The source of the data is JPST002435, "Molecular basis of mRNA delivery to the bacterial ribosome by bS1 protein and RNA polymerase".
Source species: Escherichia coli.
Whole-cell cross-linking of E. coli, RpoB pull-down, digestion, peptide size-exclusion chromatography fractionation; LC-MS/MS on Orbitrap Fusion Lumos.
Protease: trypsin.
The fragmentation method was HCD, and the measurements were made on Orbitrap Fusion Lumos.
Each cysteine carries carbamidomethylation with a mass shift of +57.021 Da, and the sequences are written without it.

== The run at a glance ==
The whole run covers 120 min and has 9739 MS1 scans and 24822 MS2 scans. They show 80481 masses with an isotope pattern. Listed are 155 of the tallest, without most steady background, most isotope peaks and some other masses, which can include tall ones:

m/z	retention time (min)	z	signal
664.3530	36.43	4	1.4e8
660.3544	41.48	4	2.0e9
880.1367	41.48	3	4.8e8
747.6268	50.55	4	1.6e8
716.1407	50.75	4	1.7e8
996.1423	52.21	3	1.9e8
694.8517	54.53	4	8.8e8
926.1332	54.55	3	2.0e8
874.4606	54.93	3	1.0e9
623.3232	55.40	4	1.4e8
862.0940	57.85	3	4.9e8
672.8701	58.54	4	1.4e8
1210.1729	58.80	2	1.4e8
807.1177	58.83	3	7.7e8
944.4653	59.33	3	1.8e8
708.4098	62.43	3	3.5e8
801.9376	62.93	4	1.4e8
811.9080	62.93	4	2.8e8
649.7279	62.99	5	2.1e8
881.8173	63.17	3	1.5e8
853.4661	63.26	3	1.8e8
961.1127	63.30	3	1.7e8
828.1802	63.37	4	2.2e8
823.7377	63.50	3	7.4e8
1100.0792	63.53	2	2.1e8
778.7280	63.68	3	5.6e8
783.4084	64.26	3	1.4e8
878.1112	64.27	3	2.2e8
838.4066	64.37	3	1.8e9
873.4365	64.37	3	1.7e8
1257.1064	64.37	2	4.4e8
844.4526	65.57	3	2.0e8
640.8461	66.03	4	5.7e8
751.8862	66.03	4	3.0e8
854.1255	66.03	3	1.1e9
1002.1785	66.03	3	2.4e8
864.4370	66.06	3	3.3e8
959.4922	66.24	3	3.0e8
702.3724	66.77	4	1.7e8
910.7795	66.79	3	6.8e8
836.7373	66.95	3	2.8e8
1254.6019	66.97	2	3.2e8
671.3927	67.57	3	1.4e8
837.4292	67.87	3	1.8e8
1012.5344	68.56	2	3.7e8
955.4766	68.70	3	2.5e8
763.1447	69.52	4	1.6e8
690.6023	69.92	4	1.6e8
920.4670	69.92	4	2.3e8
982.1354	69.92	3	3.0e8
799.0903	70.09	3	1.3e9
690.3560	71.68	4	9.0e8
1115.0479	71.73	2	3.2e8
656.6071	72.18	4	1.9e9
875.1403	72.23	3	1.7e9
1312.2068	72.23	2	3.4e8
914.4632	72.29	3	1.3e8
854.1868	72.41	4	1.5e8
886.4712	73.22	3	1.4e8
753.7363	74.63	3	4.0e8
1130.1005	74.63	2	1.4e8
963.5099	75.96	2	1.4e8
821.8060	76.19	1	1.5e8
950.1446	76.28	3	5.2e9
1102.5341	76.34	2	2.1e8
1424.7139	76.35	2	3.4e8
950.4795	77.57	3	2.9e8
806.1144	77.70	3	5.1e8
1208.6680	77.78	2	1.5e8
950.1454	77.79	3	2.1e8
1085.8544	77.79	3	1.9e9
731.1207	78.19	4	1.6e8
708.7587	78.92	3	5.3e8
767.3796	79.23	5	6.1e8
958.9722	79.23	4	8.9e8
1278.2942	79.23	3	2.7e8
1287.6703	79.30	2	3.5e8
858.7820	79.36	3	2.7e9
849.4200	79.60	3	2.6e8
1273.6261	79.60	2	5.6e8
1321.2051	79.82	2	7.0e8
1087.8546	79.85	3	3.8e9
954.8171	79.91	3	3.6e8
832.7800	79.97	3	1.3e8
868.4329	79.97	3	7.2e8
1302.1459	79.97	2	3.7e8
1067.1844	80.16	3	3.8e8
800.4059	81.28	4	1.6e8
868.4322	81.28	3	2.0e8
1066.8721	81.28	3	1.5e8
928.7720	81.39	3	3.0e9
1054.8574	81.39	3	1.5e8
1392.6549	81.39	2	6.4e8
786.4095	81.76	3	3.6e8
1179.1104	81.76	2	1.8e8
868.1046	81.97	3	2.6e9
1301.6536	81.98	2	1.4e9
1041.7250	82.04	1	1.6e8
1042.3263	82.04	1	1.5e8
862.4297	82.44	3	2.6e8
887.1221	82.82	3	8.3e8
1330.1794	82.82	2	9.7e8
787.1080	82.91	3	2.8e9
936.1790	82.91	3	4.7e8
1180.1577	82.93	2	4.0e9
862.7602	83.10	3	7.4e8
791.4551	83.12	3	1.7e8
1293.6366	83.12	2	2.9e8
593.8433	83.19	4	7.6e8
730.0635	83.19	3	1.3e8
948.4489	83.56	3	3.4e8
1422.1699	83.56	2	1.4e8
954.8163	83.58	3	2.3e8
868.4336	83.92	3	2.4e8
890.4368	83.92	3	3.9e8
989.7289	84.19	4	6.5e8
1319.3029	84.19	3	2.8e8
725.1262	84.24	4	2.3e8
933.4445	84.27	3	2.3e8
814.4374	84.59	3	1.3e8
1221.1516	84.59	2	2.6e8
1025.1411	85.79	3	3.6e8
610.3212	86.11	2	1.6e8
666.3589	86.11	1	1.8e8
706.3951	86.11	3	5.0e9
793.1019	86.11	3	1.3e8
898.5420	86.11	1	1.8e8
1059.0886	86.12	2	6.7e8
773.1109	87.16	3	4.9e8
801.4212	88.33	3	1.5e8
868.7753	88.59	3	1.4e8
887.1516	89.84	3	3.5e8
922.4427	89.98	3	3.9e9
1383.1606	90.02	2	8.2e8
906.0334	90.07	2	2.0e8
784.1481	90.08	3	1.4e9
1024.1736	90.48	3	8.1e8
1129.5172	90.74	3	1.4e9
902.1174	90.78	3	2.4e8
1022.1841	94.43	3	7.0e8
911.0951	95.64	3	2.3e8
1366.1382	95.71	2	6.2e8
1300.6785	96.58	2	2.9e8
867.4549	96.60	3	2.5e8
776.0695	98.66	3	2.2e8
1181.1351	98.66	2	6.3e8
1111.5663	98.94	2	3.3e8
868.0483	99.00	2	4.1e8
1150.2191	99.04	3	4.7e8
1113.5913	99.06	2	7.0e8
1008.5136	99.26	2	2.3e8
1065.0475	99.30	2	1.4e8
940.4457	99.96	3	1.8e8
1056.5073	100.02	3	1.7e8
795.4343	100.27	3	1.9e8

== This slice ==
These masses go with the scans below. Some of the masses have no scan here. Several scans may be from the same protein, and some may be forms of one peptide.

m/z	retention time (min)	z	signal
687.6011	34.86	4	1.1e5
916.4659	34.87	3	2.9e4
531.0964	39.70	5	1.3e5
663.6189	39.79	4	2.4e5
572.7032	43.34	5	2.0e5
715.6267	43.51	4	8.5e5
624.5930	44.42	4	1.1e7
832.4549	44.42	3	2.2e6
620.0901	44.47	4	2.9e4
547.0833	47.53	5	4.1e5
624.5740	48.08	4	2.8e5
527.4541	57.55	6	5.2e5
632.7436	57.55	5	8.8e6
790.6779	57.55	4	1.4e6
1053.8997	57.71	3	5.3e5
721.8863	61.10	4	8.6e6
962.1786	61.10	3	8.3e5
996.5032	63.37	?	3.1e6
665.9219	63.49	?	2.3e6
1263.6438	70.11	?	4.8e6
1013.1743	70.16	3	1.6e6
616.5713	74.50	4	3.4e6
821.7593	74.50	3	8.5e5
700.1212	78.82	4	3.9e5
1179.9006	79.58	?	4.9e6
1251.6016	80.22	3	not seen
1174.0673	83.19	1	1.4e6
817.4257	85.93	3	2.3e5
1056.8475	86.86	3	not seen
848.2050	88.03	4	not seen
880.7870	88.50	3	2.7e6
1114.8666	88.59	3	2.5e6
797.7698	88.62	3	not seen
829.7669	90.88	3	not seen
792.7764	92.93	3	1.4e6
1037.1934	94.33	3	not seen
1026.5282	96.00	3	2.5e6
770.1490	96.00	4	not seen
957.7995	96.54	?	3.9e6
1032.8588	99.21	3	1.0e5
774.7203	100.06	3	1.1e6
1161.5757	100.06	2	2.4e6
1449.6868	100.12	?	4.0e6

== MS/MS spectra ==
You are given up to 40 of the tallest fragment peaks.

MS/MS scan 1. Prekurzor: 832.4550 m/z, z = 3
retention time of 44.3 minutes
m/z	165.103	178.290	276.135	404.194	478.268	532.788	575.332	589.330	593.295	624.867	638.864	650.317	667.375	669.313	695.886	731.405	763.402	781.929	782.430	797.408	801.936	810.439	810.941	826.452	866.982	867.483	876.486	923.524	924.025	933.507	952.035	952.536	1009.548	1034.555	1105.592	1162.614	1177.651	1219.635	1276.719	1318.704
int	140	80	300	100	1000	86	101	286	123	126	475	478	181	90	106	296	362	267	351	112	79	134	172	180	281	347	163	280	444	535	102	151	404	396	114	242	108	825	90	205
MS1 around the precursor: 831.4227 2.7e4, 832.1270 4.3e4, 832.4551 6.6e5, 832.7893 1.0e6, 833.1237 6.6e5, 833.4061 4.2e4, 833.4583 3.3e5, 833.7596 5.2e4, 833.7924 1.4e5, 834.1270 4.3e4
Peptide: FQQAGHKPVALVGGATGLIGDPSFK [very high, 99%]
Protein: Tyrosine--tRNA ligase (tyrS, P0AGK0)
Peak identities: y4 = 478.268, y13 = 1219.635, y9 = 933.507, y6 = 650.317, b12++ = 638.864, b19++ M+1 = 924.025, b21++ = 1009.548, y10 = 1034.555, y7 = 763.402, b16++ M+1 = 782.430, b18++ M+1 = 867.483, b2 = 276.135, b15++ = 731.405, b11++ = 589.330, b18++ = 866.982, b19++ = 923.524, b16++ = 781.929, y12 = 1162.614, y14 = 1318.704, b13++ = 667.375, parent-H2O+++ = 826.452, b17++ M+1 = 810.941, y8 = 876.486, b20++ M+1 = 952.536, b17++ = 810.439, y5 = 593.295, y11 = 1105.592, b7 = 797.408, b11 = 1177.651, b14++ = 695.886, b20++ = 952.035, b3 = 404.194, b6 = 669.313, b12 = 1276.719, b10++ = 532.788

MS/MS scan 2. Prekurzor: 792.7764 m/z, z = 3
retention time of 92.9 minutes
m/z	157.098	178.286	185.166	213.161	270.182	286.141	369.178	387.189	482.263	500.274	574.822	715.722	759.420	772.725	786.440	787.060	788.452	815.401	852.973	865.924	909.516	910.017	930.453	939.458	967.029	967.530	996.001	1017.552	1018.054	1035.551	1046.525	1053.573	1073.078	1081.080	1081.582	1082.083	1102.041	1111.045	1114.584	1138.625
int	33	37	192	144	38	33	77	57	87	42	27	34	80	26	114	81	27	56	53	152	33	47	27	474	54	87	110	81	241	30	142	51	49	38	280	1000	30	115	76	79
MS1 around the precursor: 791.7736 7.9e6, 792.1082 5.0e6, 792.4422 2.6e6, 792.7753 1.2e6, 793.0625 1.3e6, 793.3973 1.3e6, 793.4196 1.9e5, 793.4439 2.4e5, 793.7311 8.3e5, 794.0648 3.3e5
Peptide: EHLALSALLEALPEPVLSVDMK via the M+1 peak [very low, 35%]
Protein: HTH-type transcriptional regulatory protein TyrR (tyrR, P07604), if the peptide is right
Peak identities: parent-H2O+++ = 786.440, y10 = 1114.584, b11++ = 574.822

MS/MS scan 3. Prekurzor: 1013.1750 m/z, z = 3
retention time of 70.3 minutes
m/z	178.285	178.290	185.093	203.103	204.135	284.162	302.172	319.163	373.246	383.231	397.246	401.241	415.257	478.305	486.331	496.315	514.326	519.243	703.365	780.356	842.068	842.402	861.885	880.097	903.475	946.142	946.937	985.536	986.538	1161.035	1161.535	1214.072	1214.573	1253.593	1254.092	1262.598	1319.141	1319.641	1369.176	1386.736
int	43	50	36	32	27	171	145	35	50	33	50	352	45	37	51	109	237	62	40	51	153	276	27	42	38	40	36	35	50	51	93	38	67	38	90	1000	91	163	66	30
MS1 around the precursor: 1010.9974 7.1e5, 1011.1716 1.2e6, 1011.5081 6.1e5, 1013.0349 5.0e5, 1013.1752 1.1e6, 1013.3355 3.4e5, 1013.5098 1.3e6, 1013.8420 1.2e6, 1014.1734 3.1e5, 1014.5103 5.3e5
Peptide: TTVVIPPQNDIDLHANDMNFVAIAEN[+0.9840]GK [high, 90%]
Protein: Sulfite reductase [NADPH] hemoprotein beta-component (cysI, Q8X7U2)
Peak identities: y23++ = 1262.598, b4 = 401.241, b5 = 514.326, b3-H2O = 284.162, y24++ M+1 = 1319.641, b3 = 302.172, b5-H2O = 496.315, y24++ = 1319.141, y23-NH3++ = 1254.092, y22++ M+1 = 1214.573, y5 = 519.243, a5 = 486.331, a4 = 373.246, y7 = 703.365, y22++ = 1214.072, y23-H2O++ = 1253.593, b2-H2O = 185.093, y3 = 319.163, b4-H2O = 383.231, b2 = 203.103, y2 = 204.135

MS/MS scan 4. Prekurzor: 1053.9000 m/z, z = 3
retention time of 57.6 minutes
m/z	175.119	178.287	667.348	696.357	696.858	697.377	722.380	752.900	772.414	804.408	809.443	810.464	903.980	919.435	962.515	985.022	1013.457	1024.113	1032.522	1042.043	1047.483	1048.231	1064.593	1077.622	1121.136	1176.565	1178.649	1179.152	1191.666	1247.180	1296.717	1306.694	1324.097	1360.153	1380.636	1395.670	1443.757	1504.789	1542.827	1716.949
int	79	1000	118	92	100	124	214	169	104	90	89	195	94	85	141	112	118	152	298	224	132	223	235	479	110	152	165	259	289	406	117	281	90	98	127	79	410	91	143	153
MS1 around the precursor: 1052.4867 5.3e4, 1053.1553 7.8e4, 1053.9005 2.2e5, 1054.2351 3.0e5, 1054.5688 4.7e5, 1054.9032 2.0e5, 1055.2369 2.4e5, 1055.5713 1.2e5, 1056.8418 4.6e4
Peptide: FKEYVHDIPVYLIVHDNPGLLGSGAHLR [very high, 99%]
Protein: Glucokinase (glk, P0A6V9)
Peak identities: y11 = 1077.622, y14 = 1443.757, y23++ = 1247.180, b8 = 1032.522, y12 = 1191.666, y13 = 1306.694, y22++ M+1 = 1179.152, y20++ = 1064.593, b17++ = 1042.043, parent-NH3+++ = 1048.231, y14++ = 722.380, y8 = 810.464, b12++ = 752.900, y22++ = 1178.649, b14 = 1716.949, y15 = 1542.827, y7 = 697.377, b5 = 667.348, y24++ = 1296.717, b16++ = 985.022, y21++ = 1121.136, b11++ M+1 = 696.858, b11++ = 696.357, b12 = 1504.789, b6 = 804.408, b13++ = 809.443, b7 = 919.435, y1 = 175.119

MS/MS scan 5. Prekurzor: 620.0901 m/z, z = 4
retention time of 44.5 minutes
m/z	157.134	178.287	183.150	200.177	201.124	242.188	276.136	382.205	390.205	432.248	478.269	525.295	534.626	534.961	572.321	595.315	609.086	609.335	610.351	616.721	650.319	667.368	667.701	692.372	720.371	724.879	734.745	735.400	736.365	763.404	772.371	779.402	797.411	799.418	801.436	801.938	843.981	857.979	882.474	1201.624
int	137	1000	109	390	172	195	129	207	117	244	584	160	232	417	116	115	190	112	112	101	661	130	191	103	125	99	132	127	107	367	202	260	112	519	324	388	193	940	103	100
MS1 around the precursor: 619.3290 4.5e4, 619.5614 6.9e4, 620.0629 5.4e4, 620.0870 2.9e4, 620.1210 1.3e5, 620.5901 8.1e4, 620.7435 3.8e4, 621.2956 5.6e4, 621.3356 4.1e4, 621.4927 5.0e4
Peptide: FQQAGHKPVALVGGAT[-18.0106]GLIGDPSFK [very low, 35%]
Protein: Tyrosine--tRNA ligase (tyrS, P0AGK0), if the peptide is right
Peak identities: b18++ = 857.979, y6 = 650.319, y4 = 478.269, b17+++ M+1 = 534.961, b17++ M+1 = 801.938, y7 = 763.404, b17++ = 801.436, b7-H2O = 779.402, b17+++ = 534.626, y7++ = 382.205, y23+++ = 734.745, b2 = 276.136, b7-H2O++ = 390.205, b18+++ = 572.321, b7 = 797.411, y13 = 1201.624

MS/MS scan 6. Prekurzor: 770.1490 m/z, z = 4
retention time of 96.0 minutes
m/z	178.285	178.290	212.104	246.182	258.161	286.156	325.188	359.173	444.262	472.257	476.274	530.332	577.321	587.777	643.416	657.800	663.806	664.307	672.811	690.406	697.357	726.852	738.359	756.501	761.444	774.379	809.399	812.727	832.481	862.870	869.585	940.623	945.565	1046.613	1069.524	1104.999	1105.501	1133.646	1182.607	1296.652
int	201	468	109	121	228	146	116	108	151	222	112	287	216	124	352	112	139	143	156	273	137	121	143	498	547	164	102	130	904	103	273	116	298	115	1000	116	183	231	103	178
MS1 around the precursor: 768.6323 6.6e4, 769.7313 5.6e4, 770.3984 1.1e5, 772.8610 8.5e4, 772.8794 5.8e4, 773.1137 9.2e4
Peptide: WVSLPGEGGHVDFAPNSEEEAIILEILR [high, 90%]
Protein: Glucokinase (glk, P0A6V9)
Peak identities: y6 = 756.501, y5 = 643.416, y4 = 530.332, y7 = 869.585, a2 = 258.161, b21++ M+1 = 1105.501, y24++ = 1296.652, b2 = 286.156, b14++ = 726.852, y8 = 940.623, b21++ = 1104.999

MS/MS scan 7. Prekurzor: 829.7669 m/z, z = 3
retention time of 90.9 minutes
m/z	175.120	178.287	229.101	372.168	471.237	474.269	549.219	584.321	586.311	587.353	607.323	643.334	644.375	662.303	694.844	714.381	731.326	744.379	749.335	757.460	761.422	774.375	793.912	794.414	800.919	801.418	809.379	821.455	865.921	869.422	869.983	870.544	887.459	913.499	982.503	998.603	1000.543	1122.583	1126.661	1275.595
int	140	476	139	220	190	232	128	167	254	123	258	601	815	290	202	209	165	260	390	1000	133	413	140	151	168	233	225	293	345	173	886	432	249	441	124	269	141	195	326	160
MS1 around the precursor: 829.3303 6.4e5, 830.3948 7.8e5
Peptide: VLVVDIGGGTTDCSLLLMGPQWR [high, 90%]
Protein: Uncharacterized chaperone protein YegD (yegD, P36928)
Peak identities: y5 = 643.334, y6 = 774.375, y4 = 586.311, y7 = 887.459, y8 = 1000.543, y1 = 175.120

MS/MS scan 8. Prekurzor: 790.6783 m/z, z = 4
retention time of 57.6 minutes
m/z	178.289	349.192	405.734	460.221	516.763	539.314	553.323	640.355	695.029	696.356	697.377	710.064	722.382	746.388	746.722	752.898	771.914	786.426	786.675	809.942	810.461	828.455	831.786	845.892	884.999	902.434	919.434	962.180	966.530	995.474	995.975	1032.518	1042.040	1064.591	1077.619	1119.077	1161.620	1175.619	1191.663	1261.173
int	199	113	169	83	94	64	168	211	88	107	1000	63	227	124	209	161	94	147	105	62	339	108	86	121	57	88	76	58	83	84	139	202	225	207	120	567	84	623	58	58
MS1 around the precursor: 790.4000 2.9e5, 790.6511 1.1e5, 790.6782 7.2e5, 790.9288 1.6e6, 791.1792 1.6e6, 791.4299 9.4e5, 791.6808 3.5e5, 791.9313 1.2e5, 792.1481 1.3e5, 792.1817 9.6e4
The same neutral mass as scan 4, at another charge and at about the same time. The peaks in common include that scan's b12++, b17++, y7, y8, y11, y12, y14++ and y20++.
Peptide: FKEYVHDIPVYLIVHDNPGLLGSGAHLR [very high, 99%]
Protein: Glucokinase (glk, P0A6V9)
Peak identities: y7 = 697.377, b20++ = 1175.619, b19++ = 1119.077, y8 = 810.461, y14++ = 722.382, b17++ = 1042.040, y6 = 640.355, b19+++ M+1 = 746.722, y20++ = 1064.591, b8 = 1032.518, y8++ = 405.734, y5 = 553.323, b12++ = 752.898, parent-NH3++++ = 786.426, b19+++ = 746.388, y11 = 1077.619, y7++ = 349.192, y16++ = 828.455, b11++ = 696.356, parent-NH3++++ M+1 = 786.675, y15++ = 771.914, b8++ = 516.763, b17+++ = 695.029, y23+++ = 831.786, y18++ = 966.530, b7++ = 460.221, b7 = 919.434, y11++ = 539.314, y20+++ = 710.064, y26+++ = 962.180, y12 = 1191.663, y17++ = 884.999

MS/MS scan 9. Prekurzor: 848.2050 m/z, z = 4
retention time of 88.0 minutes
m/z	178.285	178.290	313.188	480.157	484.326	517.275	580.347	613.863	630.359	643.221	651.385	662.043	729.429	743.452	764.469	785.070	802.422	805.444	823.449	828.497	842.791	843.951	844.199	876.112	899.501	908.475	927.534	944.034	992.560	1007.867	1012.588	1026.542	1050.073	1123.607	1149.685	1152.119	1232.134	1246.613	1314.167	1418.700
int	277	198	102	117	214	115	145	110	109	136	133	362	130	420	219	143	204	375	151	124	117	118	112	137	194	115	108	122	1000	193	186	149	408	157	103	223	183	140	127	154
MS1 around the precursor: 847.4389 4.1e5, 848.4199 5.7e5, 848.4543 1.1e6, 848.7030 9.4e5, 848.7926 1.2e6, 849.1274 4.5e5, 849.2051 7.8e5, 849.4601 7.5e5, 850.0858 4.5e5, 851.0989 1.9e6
Peptide: LAQGPIALYCGFDPTADSLHLGHLVPLLCLK [high, 90%]
Protein: Tyrosine--tRNA ligase (tyrS, P0AGK0)
Peak identities: y18++ = 992.560, y6 = 743.452, y19++ = 1050.073, y18+++ = 662.043, y21++ = 1152.119, b8 = 764.469, y22++ = 1232.134, y20++ = 1123.607, y28+++ = 1026.542, b6 = 580.347, y23+++ = 876.112, b7 = 651.385, y17++ = 944.034, parent-NH3++++ = 843.951, CGFD internal = 480.157, parent-NH3++++ M+1 = 844.199, b9 = 927.534, y10 = 1149.685, b3 = 313.188

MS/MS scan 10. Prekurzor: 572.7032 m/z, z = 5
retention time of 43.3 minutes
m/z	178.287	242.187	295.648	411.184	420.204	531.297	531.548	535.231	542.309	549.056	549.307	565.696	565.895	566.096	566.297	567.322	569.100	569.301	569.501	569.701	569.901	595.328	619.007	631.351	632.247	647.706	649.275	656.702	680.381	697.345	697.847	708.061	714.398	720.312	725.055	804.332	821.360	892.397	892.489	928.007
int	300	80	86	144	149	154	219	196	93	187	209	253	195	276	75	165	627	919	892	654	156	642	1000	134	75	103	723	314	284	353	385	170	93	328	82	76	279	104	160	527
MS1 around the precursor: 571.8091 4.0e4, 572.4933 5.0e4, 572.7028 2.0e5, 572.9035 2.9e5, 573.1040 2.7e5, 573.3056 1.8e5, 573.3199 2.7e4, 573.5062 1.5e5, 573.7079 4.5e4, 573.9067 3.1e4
Peptide: KNVKPVHQMLHSVGLDALATANDMNR [high, 90%]
Protein: Sulfite reductase [NADPH] hemoprotein beta-component (cysI, Q8X7U2)
Peak identities: b17+++ = 619.007, parent-NH3^5 = 569.301, parent-NH3^5 M+1 = 569.501, y5 = 649.275, parent-NH3^5 M+2 = 569.701, b16+++ = 595.328, parent-H2O^5 = 569.100, b17++ = 928.007, y6 = 720.312, b18+++ = 656.702, b19+++ = 680.381, y7 = 821.360, y4 = 535.231, b16++ = 892.489, parent-NH3^5 M+3 = 569.901, y3 = 420.204, y7++ = 411.184, y8 = 892.397, y7-NH3 = 804.332, y5-NH3 = 632.247

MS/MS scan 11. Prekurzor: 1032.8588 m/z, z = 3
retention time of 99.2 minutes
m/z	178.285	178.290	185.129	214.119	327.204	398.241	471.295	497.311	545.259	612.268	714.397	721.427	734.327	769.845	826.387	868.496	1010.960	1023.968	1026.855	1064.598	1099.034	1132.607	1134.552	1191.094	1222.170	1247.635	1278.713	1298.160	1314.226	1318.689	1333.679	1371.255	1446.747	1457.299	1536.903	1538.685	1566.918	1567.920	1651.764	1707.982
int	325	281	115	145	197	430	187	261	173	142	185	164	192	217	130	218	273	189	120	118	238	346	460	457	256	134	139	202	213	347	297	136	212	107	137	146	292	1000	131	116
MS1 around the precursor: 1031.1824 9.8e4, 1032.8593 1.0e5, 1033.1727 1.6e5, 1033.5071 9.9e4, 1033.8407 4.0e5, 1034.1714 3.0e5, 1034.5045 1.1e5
Peptide: SETIATLLAEDETLDENELGEILHAIEK [low, 60%]
Protein: Polyribonucleotide nucleotidyltransferase (pnp, Q8X9M3), if the peptide is right
Peak identities: y20++ = 1134.552, y21++ = 1191.094, y24++ = 1333.679, y19++ = 1099.034, y23++ = 1298.160, y22++ = 1247.635, parent-H2O+++ = 1026.855
Likely also present: YGYDISGPATNAQEAIQWTYFGYLAAVK, 3+, precursor 1033.17. Ions: b5 = 612.268, y7 = 721.427, y8 = 868.496, y10 = 1132.607, y11 = 1318.689, y12 = 1446.747, b15 = 1538.685, b16 = 1651.764

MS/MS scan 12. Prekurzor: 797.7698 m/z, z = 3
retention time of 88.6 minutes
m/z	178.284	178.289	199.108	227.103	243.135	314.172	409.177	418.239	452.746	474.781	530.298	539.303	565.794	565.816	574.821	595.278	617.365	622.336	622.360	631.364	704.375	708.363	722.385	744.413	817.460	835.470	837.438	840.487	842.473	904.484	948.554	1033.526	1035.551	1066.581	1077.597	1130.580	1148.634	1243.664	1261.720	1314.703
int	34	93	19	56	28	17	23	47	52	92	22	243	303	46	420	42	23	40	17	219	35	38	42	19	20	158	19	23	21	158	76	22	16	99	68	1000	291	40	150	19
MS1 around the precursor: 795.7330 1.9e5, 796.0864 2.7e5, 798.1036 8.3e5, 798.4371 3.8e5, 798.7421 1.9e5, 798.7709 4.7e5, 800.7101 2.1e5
Peptide: EHLALSALLEALPEPVLSVDM[+15.9949]K [very high, 98%]
Protein: HTH-type transcriptional regulatory protein TyrR (tyrR, P07604)
Peak identities: y10 = 1130.580, b11++ = 574.821, y10++ = 565.794, b11 = 1148.634, b10++ = 539.303, b12++ = 631.364, b8 = 835.470, y8 = 904.484, b12 = 1261.720, y10-CH4SO = 1066.581, b9++ = 474.781, b9 = 948.554, b10 = 1077.597, PE internal = 227.103, y8++ = 452.746, b8++ = 418.239, b11-H2O++ = 565.816, b7 = 722.385, y5 = 595.278, y11 = 1243.664, y11++ = 622.336, y6 = 708.363, b7-H2O = 704.375, LE internal = 243.135, y3 = 409.177, y8-CH4SO = 840.487, y9 = 1033.526, b10-H2O++ = 530.298, b16++ = 842.473, b8-H2O = 817.460, y12 = 1314.703, PE-CO internal = 199.108, b14++ = 744.413, b12-H2O++ = 622.360, LEA internal = 314.172

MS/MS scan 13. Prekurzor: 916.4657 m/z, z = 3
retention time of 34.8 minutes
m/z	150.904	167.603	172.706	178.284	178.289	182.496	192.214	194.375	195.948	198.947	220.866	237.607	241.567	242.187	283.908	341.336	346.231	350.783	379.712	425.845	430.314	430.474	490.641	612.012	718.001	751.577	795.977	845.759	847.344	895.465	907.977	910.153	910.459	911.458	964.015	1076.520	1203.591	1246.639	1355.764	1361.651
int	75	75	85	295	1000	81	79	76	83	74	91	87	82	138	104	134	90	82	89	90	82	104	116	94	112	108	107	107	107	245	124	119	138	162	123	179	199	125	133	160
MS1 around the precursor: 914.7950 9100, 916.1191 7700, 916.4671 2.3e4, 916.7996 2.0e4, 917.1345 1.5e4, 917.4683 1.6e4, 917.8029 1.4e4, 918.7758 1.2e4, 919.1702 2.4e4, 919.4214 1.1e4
Peptide: NVKPVHQM[+15.9949]LHSVGLDALATANDMNR [low, 60%]
Protein: Sulfite reductase [NADPH] hemoprotein beta-component (cysI, Q8X7U2), if the peptide is right
Peak identities: y22++ = 1203.591, y10 = 1076.520, y13 = 1361.651, parent-H2O+++ = 910.459, b18++ = 964.015

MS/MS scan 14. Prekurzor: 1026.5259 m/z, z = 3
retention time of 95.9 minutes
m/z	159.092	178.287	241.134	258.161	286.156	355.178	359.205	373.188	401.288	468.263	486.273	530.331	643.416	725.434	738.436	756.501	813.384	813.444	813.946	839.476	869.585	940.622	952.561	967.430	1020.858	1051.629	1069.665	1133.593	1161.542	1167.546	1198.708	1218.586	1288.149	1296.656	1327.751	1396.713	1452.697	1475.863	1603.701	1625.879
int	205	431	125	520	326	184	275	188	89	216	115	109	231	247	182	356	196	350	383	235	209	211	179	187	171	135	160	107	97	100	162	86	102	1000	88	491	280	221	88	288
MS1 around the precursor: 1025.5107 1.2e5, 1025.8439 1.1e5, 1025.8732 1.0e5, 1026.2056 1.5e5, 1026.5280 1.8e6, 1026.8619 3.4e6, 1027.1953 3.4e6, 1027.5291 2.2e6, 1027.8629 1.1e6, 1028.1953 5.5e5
Same neutral mass as scan 6, at another charge and at about the same time. The peaks in common include scan 6's b2, y4, y5, y6, y7, y8 and y24++.
Peptide: WVSLPGEGGHVDFAPNSEEEAIILEILR [high, 90%]
Protein: Glucokinase (glk, P0A6V9)
Peak identities: y24++ = 1296.656, a2 = 258.161, y26++ = 1396.713, y14++ M+1 = 813.946, y6 = 756.501, y14++ = 813.444, b2 = 286.156, y14 = 1625.879, b14 = 1452.697, y5 = 643.416, b4-H2O = 468.263, y8 = 940.622, y7 = 869.585, imm W = 159.092, b3 = 373.188, b3-H2O = 355.178, parent-NH3+++ = 1020.858, y10 = 1198.708, y9 = 1069.665, b4 = 486.273, y4 = 530.331, y24-NH3++ = 1288.149, b22++ = 1161.542, y3 = 401.288, y11 = 1327.751

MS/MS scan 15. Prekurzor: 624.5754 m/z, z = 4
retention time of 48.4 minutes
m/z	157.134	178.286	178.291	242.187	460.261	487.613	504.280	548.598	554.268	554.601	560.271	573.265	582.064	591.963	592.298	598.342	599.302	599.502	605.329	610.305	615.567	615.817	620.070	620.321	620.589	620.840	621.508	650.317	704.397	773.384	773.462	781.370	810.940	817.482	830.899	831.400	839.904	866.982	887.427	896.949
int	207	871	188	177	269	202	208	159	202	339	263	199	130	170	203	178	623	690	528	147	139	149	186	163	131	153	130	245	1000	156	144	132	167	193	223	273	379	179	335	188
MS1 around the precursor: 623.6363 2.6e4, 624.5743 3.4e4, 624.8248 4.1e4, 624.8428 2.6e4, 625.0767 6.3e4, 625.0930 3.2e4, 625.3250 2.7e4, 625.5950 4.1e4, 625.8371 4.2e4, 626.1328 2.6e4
Peptide: QVSDGVAHIHASFNNTIVTITDR [low, 60%]
Protein: Small ribosomal subunit protein uS11 (rpsK, P0A7S1), if the peptide is right
Peak identities: y6 = 704.397, y5 = 605.329, b16++ = 839.904, b16-H2O++ M+1 = 831.400, b16+++ = 560.271, b16-H2O++ = 830.899, y4 = 504.280, y7 = 817.482, parent-H2O++++ = 620.070, parent-NH3++++ = 620.321

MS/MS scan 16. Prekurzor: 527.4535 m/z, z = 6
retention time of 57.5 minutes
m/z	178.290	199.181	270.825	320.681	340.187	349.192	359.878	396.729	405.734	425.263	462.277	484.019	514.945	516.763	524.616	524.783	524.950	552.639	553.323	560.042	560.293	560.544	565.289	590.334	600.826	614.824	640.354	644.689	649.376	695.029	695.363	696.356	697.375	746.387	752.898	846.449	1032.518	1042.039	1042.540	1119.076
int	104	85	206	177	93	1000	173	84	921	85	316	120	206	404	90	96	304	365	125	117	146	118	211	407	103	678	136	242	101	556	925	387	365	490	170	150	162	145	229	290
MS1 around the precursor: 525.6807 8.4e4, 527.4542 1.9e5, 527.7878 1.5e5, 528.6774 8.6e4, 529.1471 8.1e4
Same neutral mass as scan 4, at another charge and at about the same time. Shared peaks include scan 4's b8, b11++, b12++, b17++ and y7.
Peptide: FKEYVHDIPVYLIVHDNPGLLGSGAHLR [high, 90%]
Protein: Glucokinase (glk, P0A6V9)
Peak identities: y7++ = 349.192, b17+++ M+1 = 695.363, y8++ = 405.734, b10++ = 614.824, b17+++ = 695.029, b19+++ = 746.387, y17+++ = 590.334, b8++ = 516.763, b11++ = 696.356, y16+++ = 552.639, y7 = 697.375, y9++ = 462.277, parent-NH3^6 M+2 = 524.950, b19++ = 1119.076, y18+++ = 644.689, b17++ M+1 = 1042.540, b9++ = 565.289, y15+++ = 514.945, y8+++ = 270.825, y6++ = 320.681, y11+++ = 359.878, b12++ = 752.898, b8 = 1032.518, b17++ = 1042.039, y6 = 640.354, y5 = 553.323, parent-NH3^6 M+1 = 524.783, y7-H2O++ = 340.187, parent-NH3^6 = 524.616, y3 = 425.263, y8-H2O++ = 396.729

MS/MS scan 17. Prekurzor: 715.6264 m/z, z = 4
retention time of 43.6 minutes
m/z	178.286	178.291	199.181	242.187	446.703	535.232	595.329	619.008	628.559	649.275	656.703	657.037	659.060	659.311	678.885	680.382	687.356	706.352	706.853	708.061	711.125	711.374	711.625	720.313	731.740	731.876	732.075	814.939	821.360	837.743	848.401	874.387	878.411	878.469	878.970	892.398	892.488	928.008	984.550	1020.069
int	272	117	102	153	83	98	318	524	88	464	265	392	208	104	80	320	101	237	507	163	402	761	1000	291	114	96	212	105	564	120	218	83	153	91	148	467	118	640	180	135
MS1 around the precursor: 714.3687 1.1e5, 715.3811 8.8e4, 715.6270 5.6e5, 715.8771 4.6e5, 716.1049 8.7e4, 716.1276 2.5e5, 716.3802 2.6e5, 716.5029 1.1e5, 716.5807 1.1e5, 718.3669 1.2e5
The same neutral mass as scan 10, in a different charge state and at about the same time. The peaks in common include scan 10's b17+++, b18+++, b19+++, y4, y5, y6, y7 and y8.
Peptide: KNVKPVHQMLHSVGLDALATANDMNR [high, 90%]
Protein: Sulfite reductase [NADPH] hemoprotein beta-component (cysI, Q8X7U2)
Peak identities: parent-NH3++++ M+1 = 711.625, parent-NH3++++ = 711.374, b17++ = 928.008, y7 = 821.360, b17+++ = 619.008, y8 = 892.398, y5 = 649.275, parent-H2O++++ = 711.125, b18+++ M+1 = 657.037, b19+++ = 680.382, b16+++ = 595.329, y6 = 720.313, b18+++ = 656.703, b18++ = 984.550, b19++ = 1020.069, b16++ = 892.488, y4 = 535.232, y8++ = 446.703, y8-H2O = 874.387

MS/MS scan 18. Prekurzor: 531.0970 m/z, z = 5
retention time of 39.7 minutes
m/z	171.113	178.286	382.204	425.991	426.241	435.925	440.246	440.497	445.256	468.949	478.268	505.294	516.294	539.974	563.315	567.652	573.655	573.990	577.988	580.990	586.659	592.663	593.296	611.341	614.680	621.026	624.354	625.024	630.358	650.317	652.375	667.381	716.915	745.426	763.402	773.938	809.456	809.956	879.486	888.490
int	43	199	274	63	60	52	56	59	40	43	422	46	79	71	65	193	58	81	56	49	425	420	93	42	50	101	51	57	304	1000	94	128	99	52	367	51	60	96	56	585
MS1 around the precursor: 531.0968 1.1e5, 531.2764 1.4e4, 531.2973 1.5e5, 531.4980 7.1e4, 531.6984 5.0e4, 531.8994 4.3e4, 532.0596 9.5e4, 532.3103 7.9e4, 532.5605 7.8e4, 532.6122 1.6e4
Compared with scan 1, the neutral mass is about 156.11 Da heavier. The peaks in common include that scan's y4, y5, y6 and y7. Moved by the same mass, divided by the ion's charge: scan 1's b11++ to 667.381 (b12++ here), b12++ to 716.915 (b13++ here), b13++ to 745.426 (b14++ here), b14++ to 773.938 (b15++ here), b15++ to 809.456 (b16++ here).
Peptide: RFQQAGHKPVALVGGATGLIGDPSFK [high, 90%]
Protein: Tyrosine--tRNA ligase (tyrS, P0AGK0)
Peak identities: y6 = 650.317, b18++ = 888.490, y4 = 478.268, b18+++ = 592.663, y7 = 763.402, b19+++ = 630.358, y7++ = 382.204, b12++ = 667.381, b13++ = 716.915, b16++ M+1 = 809.956, y5 = 593.296, b17+++ M+1 = 573.990, b15+++ = 516.294, b16+++ = 539.974, b16++ = 809.456, b17+++ = 573.655, b18-H2O++ = 879.486, b14++ = 745.426, b15++ = 773.938, VA internal = 171.113, b12+++ = 445.256

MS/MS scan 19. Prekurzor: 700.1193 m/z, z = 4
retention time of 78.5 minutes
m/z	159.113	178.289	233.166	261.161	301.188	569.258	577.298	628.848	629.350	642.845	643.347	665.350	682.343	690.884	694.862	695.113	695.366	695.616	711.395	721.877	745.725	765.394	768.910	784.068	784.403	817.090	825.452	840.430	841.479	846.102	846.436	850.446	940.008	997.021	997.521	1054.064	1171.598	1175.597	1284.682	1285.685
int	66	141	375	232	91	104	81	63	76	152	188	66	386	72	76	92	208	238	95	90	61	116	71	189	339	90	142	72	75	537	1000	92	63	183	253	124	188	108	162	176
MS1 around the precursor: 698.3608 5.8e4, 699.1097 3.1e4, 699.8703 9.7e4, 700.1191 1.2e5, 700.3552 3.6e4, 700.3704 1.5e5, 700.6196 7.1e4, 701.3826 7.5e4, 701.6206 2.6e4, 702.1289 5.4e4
Peptide: FLSVDEIDDIIDAHSQPIMVLNRR via the M+1 peak [high, 90%]
Protein: HTH-type transcriptional regulator AscG (ascG, P24242)
Peak identities: y22+++ M+1 = 846.436, y22+++ = 846.102, a2 = 233.166, y20+++ M+1 = 784.403, y17++ M+1 = 997.521, parent-NH3++++ = 695.616, b2 = 261.161, parent-H2O++++ = 695.366, y20+++ = 784.068, y17++ = 997.021, y14++ = 825.452, y20++ = 1175.597, y12++ = 711.395, y7+++ = 301.188, y21+++ = 817.090, y13++ = 768.910, y19+++ = 745.725

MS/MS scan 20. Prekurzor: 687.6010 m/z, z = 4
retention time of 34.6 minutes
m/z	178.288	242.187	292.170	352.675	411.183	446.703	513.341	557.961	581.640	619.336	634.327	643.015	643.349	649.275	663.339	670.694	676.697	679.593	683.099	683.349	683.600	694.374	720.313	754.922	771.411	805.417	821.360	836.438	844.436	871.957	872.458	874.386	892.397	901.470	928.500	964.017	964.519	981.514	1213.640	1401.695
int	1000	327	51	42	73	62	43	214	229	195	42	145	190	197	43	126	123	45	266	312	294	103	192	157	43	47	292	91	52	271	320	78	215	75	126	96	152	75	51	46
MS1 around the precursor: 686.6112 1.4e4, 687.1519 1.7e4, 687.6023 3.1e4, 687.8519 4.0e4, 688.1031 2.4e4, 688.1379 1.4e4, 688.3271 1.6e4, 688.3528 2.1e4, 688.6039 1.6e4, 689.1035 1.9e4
Against scan 17, the neutral mass is about 112.10 Da lighter. Shared peaks include scan 17's y5, y6, y7, y8 and y8++. Moved by the same mass, divided by the ion's charge: scan 17's b16++ to 836.438 (b15++ here), b16+++ to 557.961 (b15+++ here), b17++ to 871.957 (b16++ here), b17+++ to 581.640 (b16+++ here), b18++ to 928.500 (b17++ here).
Peptide: NVKPVHQM[+15.9949]LHSVGLDALATANDMNR [high, 90%]
Protein: Sulfite reductase [NADPH] hemoprotein beta-component (cysI, Q8X7U2)
Peak identities: b16++ M+1 = 872.458, parent-NH3++++ = 683.349, parent-NH3++++ M+1 = 683.600, y7 = 821.360, b16++ = 871.957, parent-H2O++++ = 683.099, b16+++ = 581.640, y8 = 892.397, b15+++ = 557.961, y5 = 649.275, b17+++ = 619.336, y6 = 720.313, b18+++ M+1 = 643.349, b18++ M+1 = 964.519, b18+++ = 643.015, b17++ = 928.500, b19+++ = 676.697, b18++ = 964.017, b15++ = 836.438, y8-H2O = 874.386, y7++ = 411.183, y8++ = 446.703, y23++++ = 634.327

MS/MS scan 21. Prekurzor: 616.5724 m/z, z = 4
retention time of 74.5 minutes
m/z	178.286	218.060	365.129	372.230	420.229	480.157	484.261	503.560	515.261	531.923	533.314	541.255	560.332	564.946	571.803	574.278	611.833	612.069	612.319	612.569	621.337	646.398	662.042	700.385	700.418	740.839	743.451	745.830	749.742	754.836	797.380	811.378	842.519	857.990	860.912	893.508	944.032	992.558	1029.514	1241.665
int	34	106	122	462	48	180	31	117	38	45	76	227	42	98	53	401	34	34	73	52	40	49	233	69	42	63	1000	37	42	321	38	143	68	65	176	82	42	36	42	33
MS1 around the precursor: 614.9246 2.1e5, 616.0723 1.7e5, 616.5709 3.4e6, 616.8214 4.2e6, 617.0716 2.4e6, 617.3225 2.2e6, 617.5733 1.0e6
Compared with scan 9, this peptide measures about 926.53 Da lighter. Shared peaks include scan 9's y6, y17++, y18++ and y18+++.
Peptide: CGFDPTADSLHLGHLVPLLCLK [very high, 99%]
Protein: Tyrosine--tRNA ligase (tyrS, P0AGK0)
Peak identities: y6 = 743.451, y6++ = 372.230, b16+++ = 574.278, b14++ = 754.836, y18+++ = 662.042, b15+++ = 541.255, b4 = 480.157, b16++ = 860.912, b15++ = 811.378, b3 = 365.129, b14+++ = 503.560, b2 = 218.060, y16++ = 893.508, y4 = 533.314, parent-NH3++++ = 612.319, y19+++ = 700.385, y7 = 842.519, y15++ = 857.990, parent-NH3++++ M+1 = 612.569, y5 = 646.398, y3 = 420.229, y17++ = 944.032, y12++ = 700.418, b14-H2O++ = 745.830, y18++ = 992.558, parent-H2O++++ = 612.069, PLLC internal = 484.261

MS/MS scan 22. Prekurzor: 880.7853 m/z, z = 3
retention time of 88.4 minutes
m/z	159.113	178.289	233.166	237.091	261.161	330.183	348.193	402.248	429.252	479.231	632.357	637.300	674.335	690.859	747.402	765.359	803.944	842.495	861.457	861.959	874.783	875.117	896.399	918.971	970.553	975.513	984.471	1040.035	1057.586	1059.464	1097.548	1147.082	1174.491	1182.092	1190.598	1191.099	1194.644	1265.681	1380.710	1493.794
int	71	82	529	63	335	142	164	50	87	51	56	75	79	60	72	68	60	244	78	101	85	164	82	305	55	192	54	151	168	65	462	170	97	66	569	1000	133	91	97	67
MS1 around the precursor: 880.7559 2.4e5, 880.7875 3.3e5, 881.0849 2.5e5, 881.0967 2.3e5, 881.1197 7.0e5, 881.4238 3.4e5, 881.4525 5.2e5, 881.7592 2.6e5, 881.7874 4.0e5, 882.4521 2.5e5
Peptide: FLSVDEIDDIIDAHSQPIMVLNR [very high, 99%]
Protein: HTH-type transcriptional regulator AscG (ascG, P24242)
Peak identities: y21++ M+1 = 1191.099, y21++ = 1190.598, a2 = 233.166, y19++ = 1097.548, b2 = 261.161, y16++ = 918.971, y7 = 842.495, y17++ = 975.513, y20++ = 1147.082, y9 = 1057.586, b3 = 348.193, parent-NH3+++ = 875.117, y18++ = 1040.035, b3-H2O = 330.183, y10 = 1194.644, y15++ M+1 = 861.959, y12 = 1380.710, y11 = 1265.681, b4-H2O = 429.252, parent-H2O+++ = 874.783, y15++ = 861.457, y13++ = 747.402, y13 = 1493.794, y21-NH3++ = 1182.092, y12++ = 690.859, y14++ = 803.944, y5 = 632.357, y8 = 970.553, y3 = 402.248

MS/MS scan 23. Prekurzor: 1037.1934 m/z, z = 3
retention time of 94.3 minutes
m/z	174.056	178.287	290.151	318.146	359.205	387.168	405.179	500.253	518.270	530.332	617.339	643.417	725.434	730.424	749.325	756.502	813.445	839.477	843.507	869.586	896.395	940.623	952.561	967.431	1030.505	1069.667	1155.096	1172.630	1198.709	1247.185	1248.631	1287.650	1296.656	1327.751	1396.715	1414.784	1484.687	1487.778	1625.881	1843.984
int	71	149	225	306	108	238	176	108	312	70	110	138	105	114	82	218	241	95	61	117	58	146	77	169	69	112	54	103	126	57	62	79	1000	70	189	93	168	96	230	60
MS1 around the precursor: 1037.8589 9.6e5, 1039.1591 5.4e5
Relative to scan 6, this peptide measures about 31.99 Da heavier. Shared peaks include that scan's y4, y5, y6, y7, y8 and y24++. Moved by the same mass: scan 6's b2 to 318.146.
Peptide: W[+31.9898]VSLPGEGGHVDFAPNSEEEAIILEILR [high, 90%]
Protein: Glucokinase (glk, P0A6V9)
Peak identities: y24++ = 1296.656, b2 = 318.146, y14++ = 813.445, b3-H2O = 387.168, y14 = 1625.881, a2 = 290.151, y6 = 756.502, y26++ = 1396.715, b3 = 405.179, b14 = 1484.687, y8 = 940.623, y5 = 643.417, y10 = 1198.709, y7 = 869.586, y9 = 1069.667, b4-H2O = 500.253, y12 = 1414.784, y24-H2O++ = 1287.650, y4 = 530.332, y11 = 1327.751, y16 = 1843.984, y21++ = 1155.096

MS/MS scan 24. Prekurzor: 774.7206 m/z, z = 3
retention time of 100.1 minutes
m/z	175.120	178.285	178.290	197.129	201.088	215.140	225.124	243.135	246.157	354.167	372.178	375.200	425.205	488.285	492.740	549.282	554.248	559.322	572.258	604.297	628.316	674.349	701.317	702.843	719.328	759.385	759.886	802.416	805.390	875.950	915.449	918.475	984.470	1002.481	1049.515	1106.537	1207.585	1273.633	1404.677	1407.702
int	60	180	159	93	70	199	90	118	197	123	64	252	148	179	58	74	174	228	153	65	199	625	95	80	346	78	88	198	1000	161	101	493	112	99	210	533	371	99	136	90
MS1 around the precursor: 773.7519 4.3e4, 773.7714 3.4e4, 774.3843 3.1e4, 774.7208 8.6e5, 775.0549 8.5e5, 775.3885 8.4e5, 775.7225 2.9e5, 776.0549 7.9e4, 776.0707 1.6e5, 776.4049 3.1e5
Peptide: EIEAEFPVSITGMLMDAIEAR [very high, 99%]
Protein: Glutathione synthetase (gshB, P58578)
Peak identities: y7 = 805.390, y6 = 674.349, y10 = 1106.537, y8 = 918.475, y11 = 1207.585, b6 = 719.328, y3 = 375.200, y5 = 559.322, y9 = 1049.515, a2 = 215.140, y15++ = 802.416, y2 = 246.157, y4 = 488.285, b5-H2O = 554.248, y16++ = 875.950, b5 = 572.258, b4-H2O = 425.205, b13 = 1404.677, b3-H2O = 354.167, b2 = 243.135, b9-H2O = 984.470, b8 = 915.449, b9 = 1002.481, b12 = 1273.633, b6-H2O = 701.317, PV internal = 197.129, b2-H2O = 225.124, y13 = 1407.702, EA internal = 201.088, y11++ = 604.297, b3 = 372.178, y1 = 175.120

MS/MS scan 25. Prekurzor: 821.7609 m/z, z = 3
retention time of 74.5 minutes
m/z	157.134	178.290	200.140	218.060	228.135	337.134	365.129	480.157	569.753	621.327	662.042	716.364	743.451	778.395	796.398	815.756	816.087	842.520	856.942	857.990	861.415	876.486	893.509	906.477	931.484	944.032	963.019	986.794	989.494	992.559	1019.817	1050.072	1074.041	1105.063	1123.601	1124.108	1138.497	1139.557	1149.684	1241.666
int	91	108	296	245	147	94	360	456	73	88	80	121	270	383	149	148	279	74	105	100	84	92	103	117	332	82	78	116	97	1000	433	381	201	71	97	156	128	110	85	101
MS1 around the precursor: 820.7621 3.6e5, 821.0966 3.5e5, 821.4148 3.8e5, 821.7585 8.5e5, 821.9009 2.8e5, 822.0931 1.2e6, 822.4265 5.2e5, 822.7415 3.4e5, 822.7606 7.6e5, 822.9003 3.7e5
Same neutral mass as scan 21, in a different charge state and at about the same time. The peaks in common include scan 21's b3, b4, y6, y7, y15++, y16++, y17++ and y18++.
Peptide: CGFDPTADSLHLGHLVPLLCLK [high, 90%]
Protein: Tyrosine--tRNA ligase (tyrS, P0AGK0)
Peak identities: y18++ = 992.559, b4 = 480.157, y19++ = 1050.072, b3 = 365.129, parent-NH3+++ = 816.087, y6 = 743.451, b2 = 218.060, y20++ M+1 = 1124.108, parent-H2O+++ = 815.756, y16++ = 893.509, y15++ = 857.990, y20++ = 1123.601, a3 = 337.134, y10 = 1149.684, y17++ = 944.032, y7 = 842.520

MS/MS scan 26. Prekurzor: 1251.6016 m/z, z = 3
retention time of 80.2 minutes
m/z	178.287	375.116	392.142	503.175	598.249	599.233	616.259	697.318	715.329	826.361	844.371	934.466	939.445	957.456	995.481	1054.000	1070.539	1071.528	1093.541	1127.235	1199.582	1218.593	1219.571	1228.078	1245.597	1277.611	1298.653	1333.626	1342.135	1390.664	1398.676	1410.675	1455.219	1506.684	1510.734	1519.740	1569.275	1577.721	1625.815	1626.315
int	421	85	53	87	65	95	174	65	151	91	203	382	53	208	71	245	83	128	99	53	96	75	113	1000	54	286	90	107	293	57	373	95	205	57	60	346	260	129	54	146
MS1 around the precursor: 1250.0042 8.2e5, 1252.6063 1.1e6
Peptide: SGDDQLVEIIEVPNHPWFVACQFHPEFTSTPR [high, 90%]
Protein: CTP synthase (pyrG, P0A7E7)
Peak identities: y20++ = 1228.078, y8 = 934.466, y23++ = 1398.676, y25++ = 1519.740, y22++ = 1342.135, y21++ = 1277.611, y26++ = 1569.275, y17++ = 1054.000, b9 = 957.456, y24++ = 1455.219, b8 = 844.371, b6 = 616.259, b7 = 715.329, y27++ M+1 = 1626.315, y13 = 1577.721, y9 = 1071.528, y20-NH3++ = 1219.571, y22-NH3++ = 1333.626, b11 = 1199.582, b6-NH3 = 599.233, b8-H2O = 826.361, b12 = 1298.653, b5 = 503.175, b4 = 375.116, b10 = 1070.539, y10 = 1218.593, b7-H2O = 697.318, b6-H2O = 598.249, y25-H2O++ = 1510.734, y12 = 1506.684, y27++ = 1625.815, parent-H2O+++ = 1245.597, b9-H2O = 939.445

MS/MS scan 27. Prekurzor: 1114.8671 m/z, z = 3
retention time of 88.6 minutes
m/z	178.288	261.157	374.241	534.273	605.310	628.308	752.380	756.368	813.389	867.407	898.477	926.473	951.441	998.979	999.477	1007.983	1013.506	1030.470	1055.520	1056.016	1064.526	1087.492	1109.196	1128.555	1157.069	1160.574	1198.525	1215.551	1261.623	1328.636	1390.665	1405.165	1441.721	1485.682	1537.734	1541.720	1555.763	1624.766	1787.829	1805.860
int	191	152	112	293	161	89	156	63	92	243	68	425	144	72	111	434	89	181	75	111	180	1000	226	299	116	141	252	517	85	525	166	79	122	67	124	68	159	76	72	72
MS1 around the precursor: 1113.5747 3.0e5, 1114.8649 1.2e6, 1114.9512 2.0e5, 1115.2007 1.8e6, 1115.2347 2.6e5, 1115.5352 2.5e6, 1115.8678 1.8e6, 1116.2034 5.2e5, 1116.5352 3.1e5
Peptide: LNREDQGISFTEFSYNLLQGYDFACLNK [very high, 99%]
Protein: Tyrosine--tRNA ligase (tyrS, P0AGK0)
Peak identities: y9 = 1087.492, y11 = 1328.636, y10 = 1215.551, b17++ = 1007.983, b8 = 926.473, b19++ = 1128.555, y4 = 534.273, y10-NH3 = 1198.525, y7 = 867.407, parent-NH3+++ = 1109.196, y8 = 1030.470, b18++ = 1064.526, b12 = 1390.665, y5 = 605.310, y13 = 1555.763, y6 = 752.380, y2 = 261.157, b16++ = 951.441, b10 = 1160.574, b13 = 1537.734, y12 = 1441.721, b20++ = 1157.069, y3 = 374.241, b18-NH3++ = 1056.016, b17-NH3++ = 999.477, b7 = 813.389, b9 = 1013.506, b5 = 628.308, b11 = 1261.623, b24++ = 1405.165, b14 = 1624.766, b18-H2O++ = 1055.520, b15 = 1787.829, b17-H2O++ = 998.979, y15 = 1805.860, a8 = 898.477, b26++ = 1541.720, b6 = 756.368

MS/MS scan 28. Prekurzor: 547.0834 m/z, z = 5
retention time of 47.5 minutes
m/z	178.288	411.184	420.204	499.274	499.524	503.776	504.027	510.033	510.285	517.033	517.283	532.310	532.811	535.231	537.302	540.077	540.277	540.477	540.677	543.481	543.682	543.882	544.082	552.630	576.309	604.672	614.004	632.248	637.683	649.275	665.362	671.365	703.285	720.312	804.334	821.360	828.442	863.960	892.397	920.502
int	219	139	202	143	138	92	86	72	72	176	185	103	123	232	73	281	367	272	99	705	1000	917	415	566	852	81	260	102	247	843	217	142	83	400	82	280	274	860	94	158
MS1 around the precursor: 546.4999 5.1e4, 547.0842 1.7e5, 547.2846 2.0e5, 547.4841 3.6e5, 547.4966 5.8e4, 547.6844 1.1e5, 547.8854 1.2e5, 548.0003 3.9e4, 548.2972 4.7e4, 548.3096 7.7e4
Relative to scan 20, the neutral mass is about 15.99 Da lighter. Shared peaks include that scan's y5, y6, y7, y7++ and y8. Moved by the same mass, divided by the ion's charge: that scan's b15++ to 828.442, b15+++ to 552.630, b16++ to 863.960, b16+++ to 576.309, b17++ to 920.502.
Peptide: NVKPVHQMLHSVGLDALATANDMNR [high, 90%]
Protein: Sulfite reductase [NADPH] hemoprotein beta-component (cysI, Q8X7U2)
Peak identities: parent-NH3^5 = 543.682, parent-NH3^5 M+1 = 543.882, b16++ = 863.960, b16+++ = 576.309, y5 = 649.275, parent-H2O^5 = 543.481, b15+++ = 552.630, parent-NH3^5 M+2 = 544.082, y6 = 720.312, y7 = 821.360, b15++ = 828.442, b17+++ = 614.004, b18+++ = 637.683, y4 = 535.231, y3 = 420.204, b17++ = 920.502, b19+++ = 671.365, y7++ = 411.184, y5-NH3 = 632.248, y8 = 892.397, y6-NH3 = 703.285, y7-NH3 = 804.334

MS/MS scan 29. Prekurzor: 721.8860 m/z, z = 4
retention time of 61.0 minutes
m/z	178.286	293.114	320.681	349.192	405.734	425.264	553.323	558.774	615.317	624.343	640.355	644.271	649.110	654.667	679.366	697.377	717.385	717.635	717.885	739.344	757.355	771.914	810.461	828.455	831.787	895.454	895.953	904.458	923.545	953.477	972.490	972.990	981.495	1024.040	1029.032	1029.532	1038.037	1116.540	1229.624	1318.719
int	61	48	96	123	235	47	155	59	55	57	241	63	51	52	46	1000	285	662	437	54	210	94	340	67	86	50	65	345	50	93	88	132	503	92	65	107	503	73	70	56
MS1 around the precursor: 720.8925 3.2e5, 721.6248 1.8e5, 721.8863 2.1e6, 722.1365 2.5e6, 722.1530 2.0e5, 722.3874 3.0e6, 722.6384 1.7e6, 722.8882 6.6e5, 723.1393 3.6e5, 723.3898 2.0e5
Compared with scan 16, this peptide measures about 275.16 Da lighter. Shared peaks include that scan's y3, y5, y6, y6++, y7, y7++ and y8++. Moved by the same mass, divided by the ion's charge: scan 16's b8 to 757.355 (b6 here), b11++ to 558.774 (b9++ here), b12++ to 615.317 (b10++ here), b17++ to 904.458 (b15++ here), b19++ to 981.495 (b17++ here).
Peptide: EYVHDIPVYLIVHDNPGLLGSGAHLR [very high, 99%]
Protein: Glucokinase (glk, P0A6V9)
Peak identities: y7 = 697.377, parent-NH3++++ = 717.635, b18++ = 1038.037, b17++ = 981.495, parent-NH3++++ M+1 = 717.885, b15++ = 904.458, y8 = 810.461, parent-H2O++++ = 717.385, y6 = 640.355, y8++ = 405.734, b6 = 757.355, y5 = 553.323, b17-NH3++ = 972.990, y7++ = 349.192, b18-NH3++ = 1029.532, y6++ = 320.681, y15++ = 771.914, b8 = 953.477, b17-H2O++ = 972.490, y23+++ = 831.787, b9 = 1116.540, b10 = 1229.624, y16++ = 828.455, b18-H2O++ = 1029.032, b15-NH3++ = 895.953, b5 = 644.271, b9++ = 558.774, b10++ = 615.317, b6-H2O = 739.344, b17+++ = 654.667, b15-H2O++ = 895.454, y9 = 923.545, b2 = 293.114, y3 = 425.264, y7-H2O = 679.366

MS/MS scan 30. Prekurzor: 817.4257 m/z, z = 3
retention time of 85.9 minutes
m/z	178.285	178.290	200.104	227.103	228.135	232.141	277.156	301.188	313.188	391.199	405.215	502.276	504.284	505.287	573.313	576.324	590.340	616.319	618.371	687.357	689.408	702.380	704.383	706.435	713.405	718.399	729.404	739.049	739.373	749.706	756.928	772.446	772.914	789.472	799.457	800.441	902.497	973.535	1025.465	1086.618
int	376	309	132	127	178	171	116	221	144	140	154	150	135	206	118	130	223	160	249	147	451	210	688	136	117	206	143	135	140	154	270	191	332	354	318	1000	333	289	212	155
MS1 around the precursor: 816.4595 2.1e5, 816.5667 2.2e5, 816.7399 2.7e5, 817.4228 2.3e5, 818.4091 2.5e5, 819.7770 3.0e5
Peptide: M[+15.9949]YKENITEPEILASLDELIGR [high, 90%]
Protein: Sulfite reductase [NADPH] hemoprotein beta-component (cysI, Q8X7U2)
Peak identities: y8 = 902.497, y9 = 973.535, b8 = 1025.465, y6 = 702.380, y2 = 232.141, y10 = 1086.618, b12++ = 739.373, y13++ = 713.405

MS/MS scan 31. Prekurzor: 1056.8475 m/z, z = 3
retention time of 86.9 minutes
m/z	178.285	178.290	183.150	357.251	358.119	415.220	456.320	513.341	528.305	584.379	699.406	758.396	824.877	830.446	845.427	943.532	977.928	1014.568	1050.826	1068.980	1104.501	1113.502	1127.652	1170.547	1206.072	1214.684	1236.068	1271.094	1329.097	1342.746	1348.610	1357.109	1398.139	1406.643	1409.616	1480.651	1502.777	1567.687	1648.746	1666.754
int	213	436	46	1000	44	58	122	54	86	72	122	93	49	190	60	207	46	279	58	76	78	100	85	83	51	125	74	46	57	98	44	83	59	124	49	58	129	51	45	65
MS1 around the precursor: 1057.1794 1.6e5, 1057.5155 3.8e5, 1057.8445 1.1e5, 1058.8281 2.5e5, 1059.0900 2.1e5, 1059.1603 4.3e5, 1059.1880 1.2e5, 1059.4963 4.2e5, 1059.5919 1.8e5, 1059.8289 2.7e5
Peptide: VVSEITESN[+0.9840]GSSSMASVCGASLALMDAGVPIK [high, 90%]
Protein: Polyribonucleotide nucleotidyltransferase (pnp, Q8X9M3)
Peak identities: y3 = 357.251, y10 = 1014.568, y9 = 943.532, y8 = 830.446, y15 = 1502.777, y12 = 1214.684, y4 = 456.320, y7 = 699.406, y14 = 1342.746, b7 = 758.396, b5 = 528.305, y11 = 1127.652, b11 = 1104.501, y6 = 584.379, b17 = 1666.754, b8 = 845.427, b4 = 415.220, b15 = 1480.651, y5 = 513.341, y25++ = 1206.072, b16 = 1567.687, b14 = 1409.616, b17-H2O = 1648.746

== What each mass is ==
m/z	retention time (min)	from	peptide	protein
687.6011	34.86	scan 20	NVKPVHQM[+15.9949]LHSVGLDALATANDMNR	cysI
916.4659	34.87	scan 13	NVKPVHQM[+15.9949]LHSVGLDALATANDMNR (uncertain)	cysI, if the peptide is right
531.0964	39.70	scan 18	RFQQAGHKPVALVGGATGLIGDPSFK	tyrS
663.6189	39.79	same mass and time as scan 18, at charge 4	RFQQAGHKPVALVGGATGLIGDPSFK	tyrS
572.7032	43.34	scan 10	KNVKPVHQMLHSVGLDALATANDMNR	cysI
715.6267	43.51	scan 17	KNVKPVHQMLHSVGLDALATANDMNR	cysI
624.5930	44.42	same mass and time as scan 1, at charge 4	FQQAGHKPVALVGGATGLIGDPSFK	tyrS
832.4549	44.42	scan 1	FQQAGHKPVALVGGATGLIGDPSFK	tyrS
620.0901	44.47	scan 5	FQQAGHKPVALVGGAT[-18.0106]GLIGDPSFK (only a guess)	tyrS, if the peptide is right
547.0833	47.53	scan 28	NVKPVHQMLHSVGLDALATANDMNR	cysI
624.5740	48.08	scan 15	QVSDGVAHIHASFNNTIVTITDR (uncertain)	rpsK, if the peptide is right
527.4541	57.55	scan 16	FKEYVHDIPVYLIVHDNPGLLGSGAHLR	glk
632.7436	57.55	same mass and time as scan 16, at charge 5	FKEYVHDIPVYLIVHDNPGLLGSGAHLR	glk
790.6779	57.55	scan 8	FKEYVHDIPVYLIVHDNPGLLGSGAHLR	glk
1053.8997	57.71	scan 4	FKEYVHDIPVYLIVHDNPGLLGSGAHLR	glk
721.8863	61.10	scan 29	EYVHDIPVYLIVHDNPGLLGSGAHLR	glk
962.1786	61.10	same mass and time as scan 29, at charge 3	EYVHDIPVYLIVHDNPGLLGSGAHLR	glk
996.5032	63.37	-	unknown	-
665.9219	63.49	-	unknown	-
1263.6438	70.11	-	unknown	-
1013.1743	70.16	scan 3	TTVVIPPQNDIDLHANDMNFVAIAEN[+0.9840]GK	cysI
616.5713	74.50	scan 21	CGFDPTADSLHLGHLVPLLCLK	tyrS
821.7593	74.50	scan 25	CGFDPTADSLHLGHLVPLLCLK	tyrS
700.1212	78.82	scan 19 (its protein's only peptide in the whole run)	FLSVDEIDDIIDAHSQPIMVLNRR via the M+1 peak	ascG (rests on one peptide)
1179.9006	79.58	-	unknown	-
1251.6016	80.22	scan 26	SGDDQLVEIIEVPNHPWFVACQFHPEFTSTPR	pyrG
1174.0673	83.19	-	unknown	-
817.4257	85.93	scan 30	M[+15.9949]YKENITEPEILASLDELIGR	cysI
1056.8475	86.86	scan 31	VVSEITESN[+0.9840]GSSSMASVCGASLALMDAGVPIK	pnp
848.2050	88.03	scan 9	LAQGPIALYCGFDPTADSLHLGHLVPLLCLK	tyrS
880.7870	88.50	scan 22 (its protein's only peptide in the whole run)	FLSVDEIDDIIDAHSQPIMVLNR	ascG (rests on one peptide)
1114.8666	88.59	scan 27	LNREDQGISFTEFSYNLLQGYDFACLNK	tyrS
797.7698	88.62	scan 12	EHLALSALLEALPEPVLSVDM[+15.9949]K	tyrR
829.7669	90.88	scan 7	VLVVDIGGGTTDCSLLLMGPQWR	yegD
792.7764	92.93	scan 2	EHLALSALLEALPEPVLSVDMK via the M+1 peak (only a guess)	tyrR, if the peptide is right
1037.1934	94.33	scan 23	W[+31.9898]VSLPGEGGHVDFAPNSEEEAIILEILR	glk
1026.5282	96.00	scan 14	WVSLPGEGGHVDFAPNSEEEAIILEILR	glk
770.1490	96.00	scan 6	WVSLPGEGGHVDFAPNSEEEAIILEILR	glk
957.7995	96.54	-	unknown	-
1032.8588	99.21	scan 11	SETIATLLAEDETLDENELGEILHAIEK (uncertain)	pnp, if the peptide is right
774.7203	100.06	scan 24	EIEAEFPVSITGMLMDAIEAR	gshB
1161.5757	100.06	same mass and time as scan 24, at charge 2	EIEAEFPVSITGMLMDAIEAR	gshB
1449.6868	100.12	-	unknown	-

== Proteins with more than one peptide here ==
- Scans 1, 9, 18, 21, 25 and 27: 5 peptides of Tyrosine--tRNA ligase (tyrS, P0AGK0). These scans cover residues 29-85 and 161-188 of its 424 residues. Scan 5 may belong here too.
- Scans 3, 10, 17, 20, 28 and 30: 4 peptides of Sulfite reductase [NADPH] hemoprotein beta-component (cysI, Q8X7U2). These scans cover residues 128-153, 218-245 and 517-537 of its 570 residues. Scan 13 may belong here too.
- Scans 4, 6, 8, 14, 16, 23 and 29: 3 peptides of Glucokinase (glk, P0A6V9). These scans cover residues 151-178 and 287-314 of its 321 residues.
- Scans 19 and 22: 2 peptides of HTH-type transcriptional regulator AscG (ascG, P24242). These scans cover residues 127-150 of its 336 residues.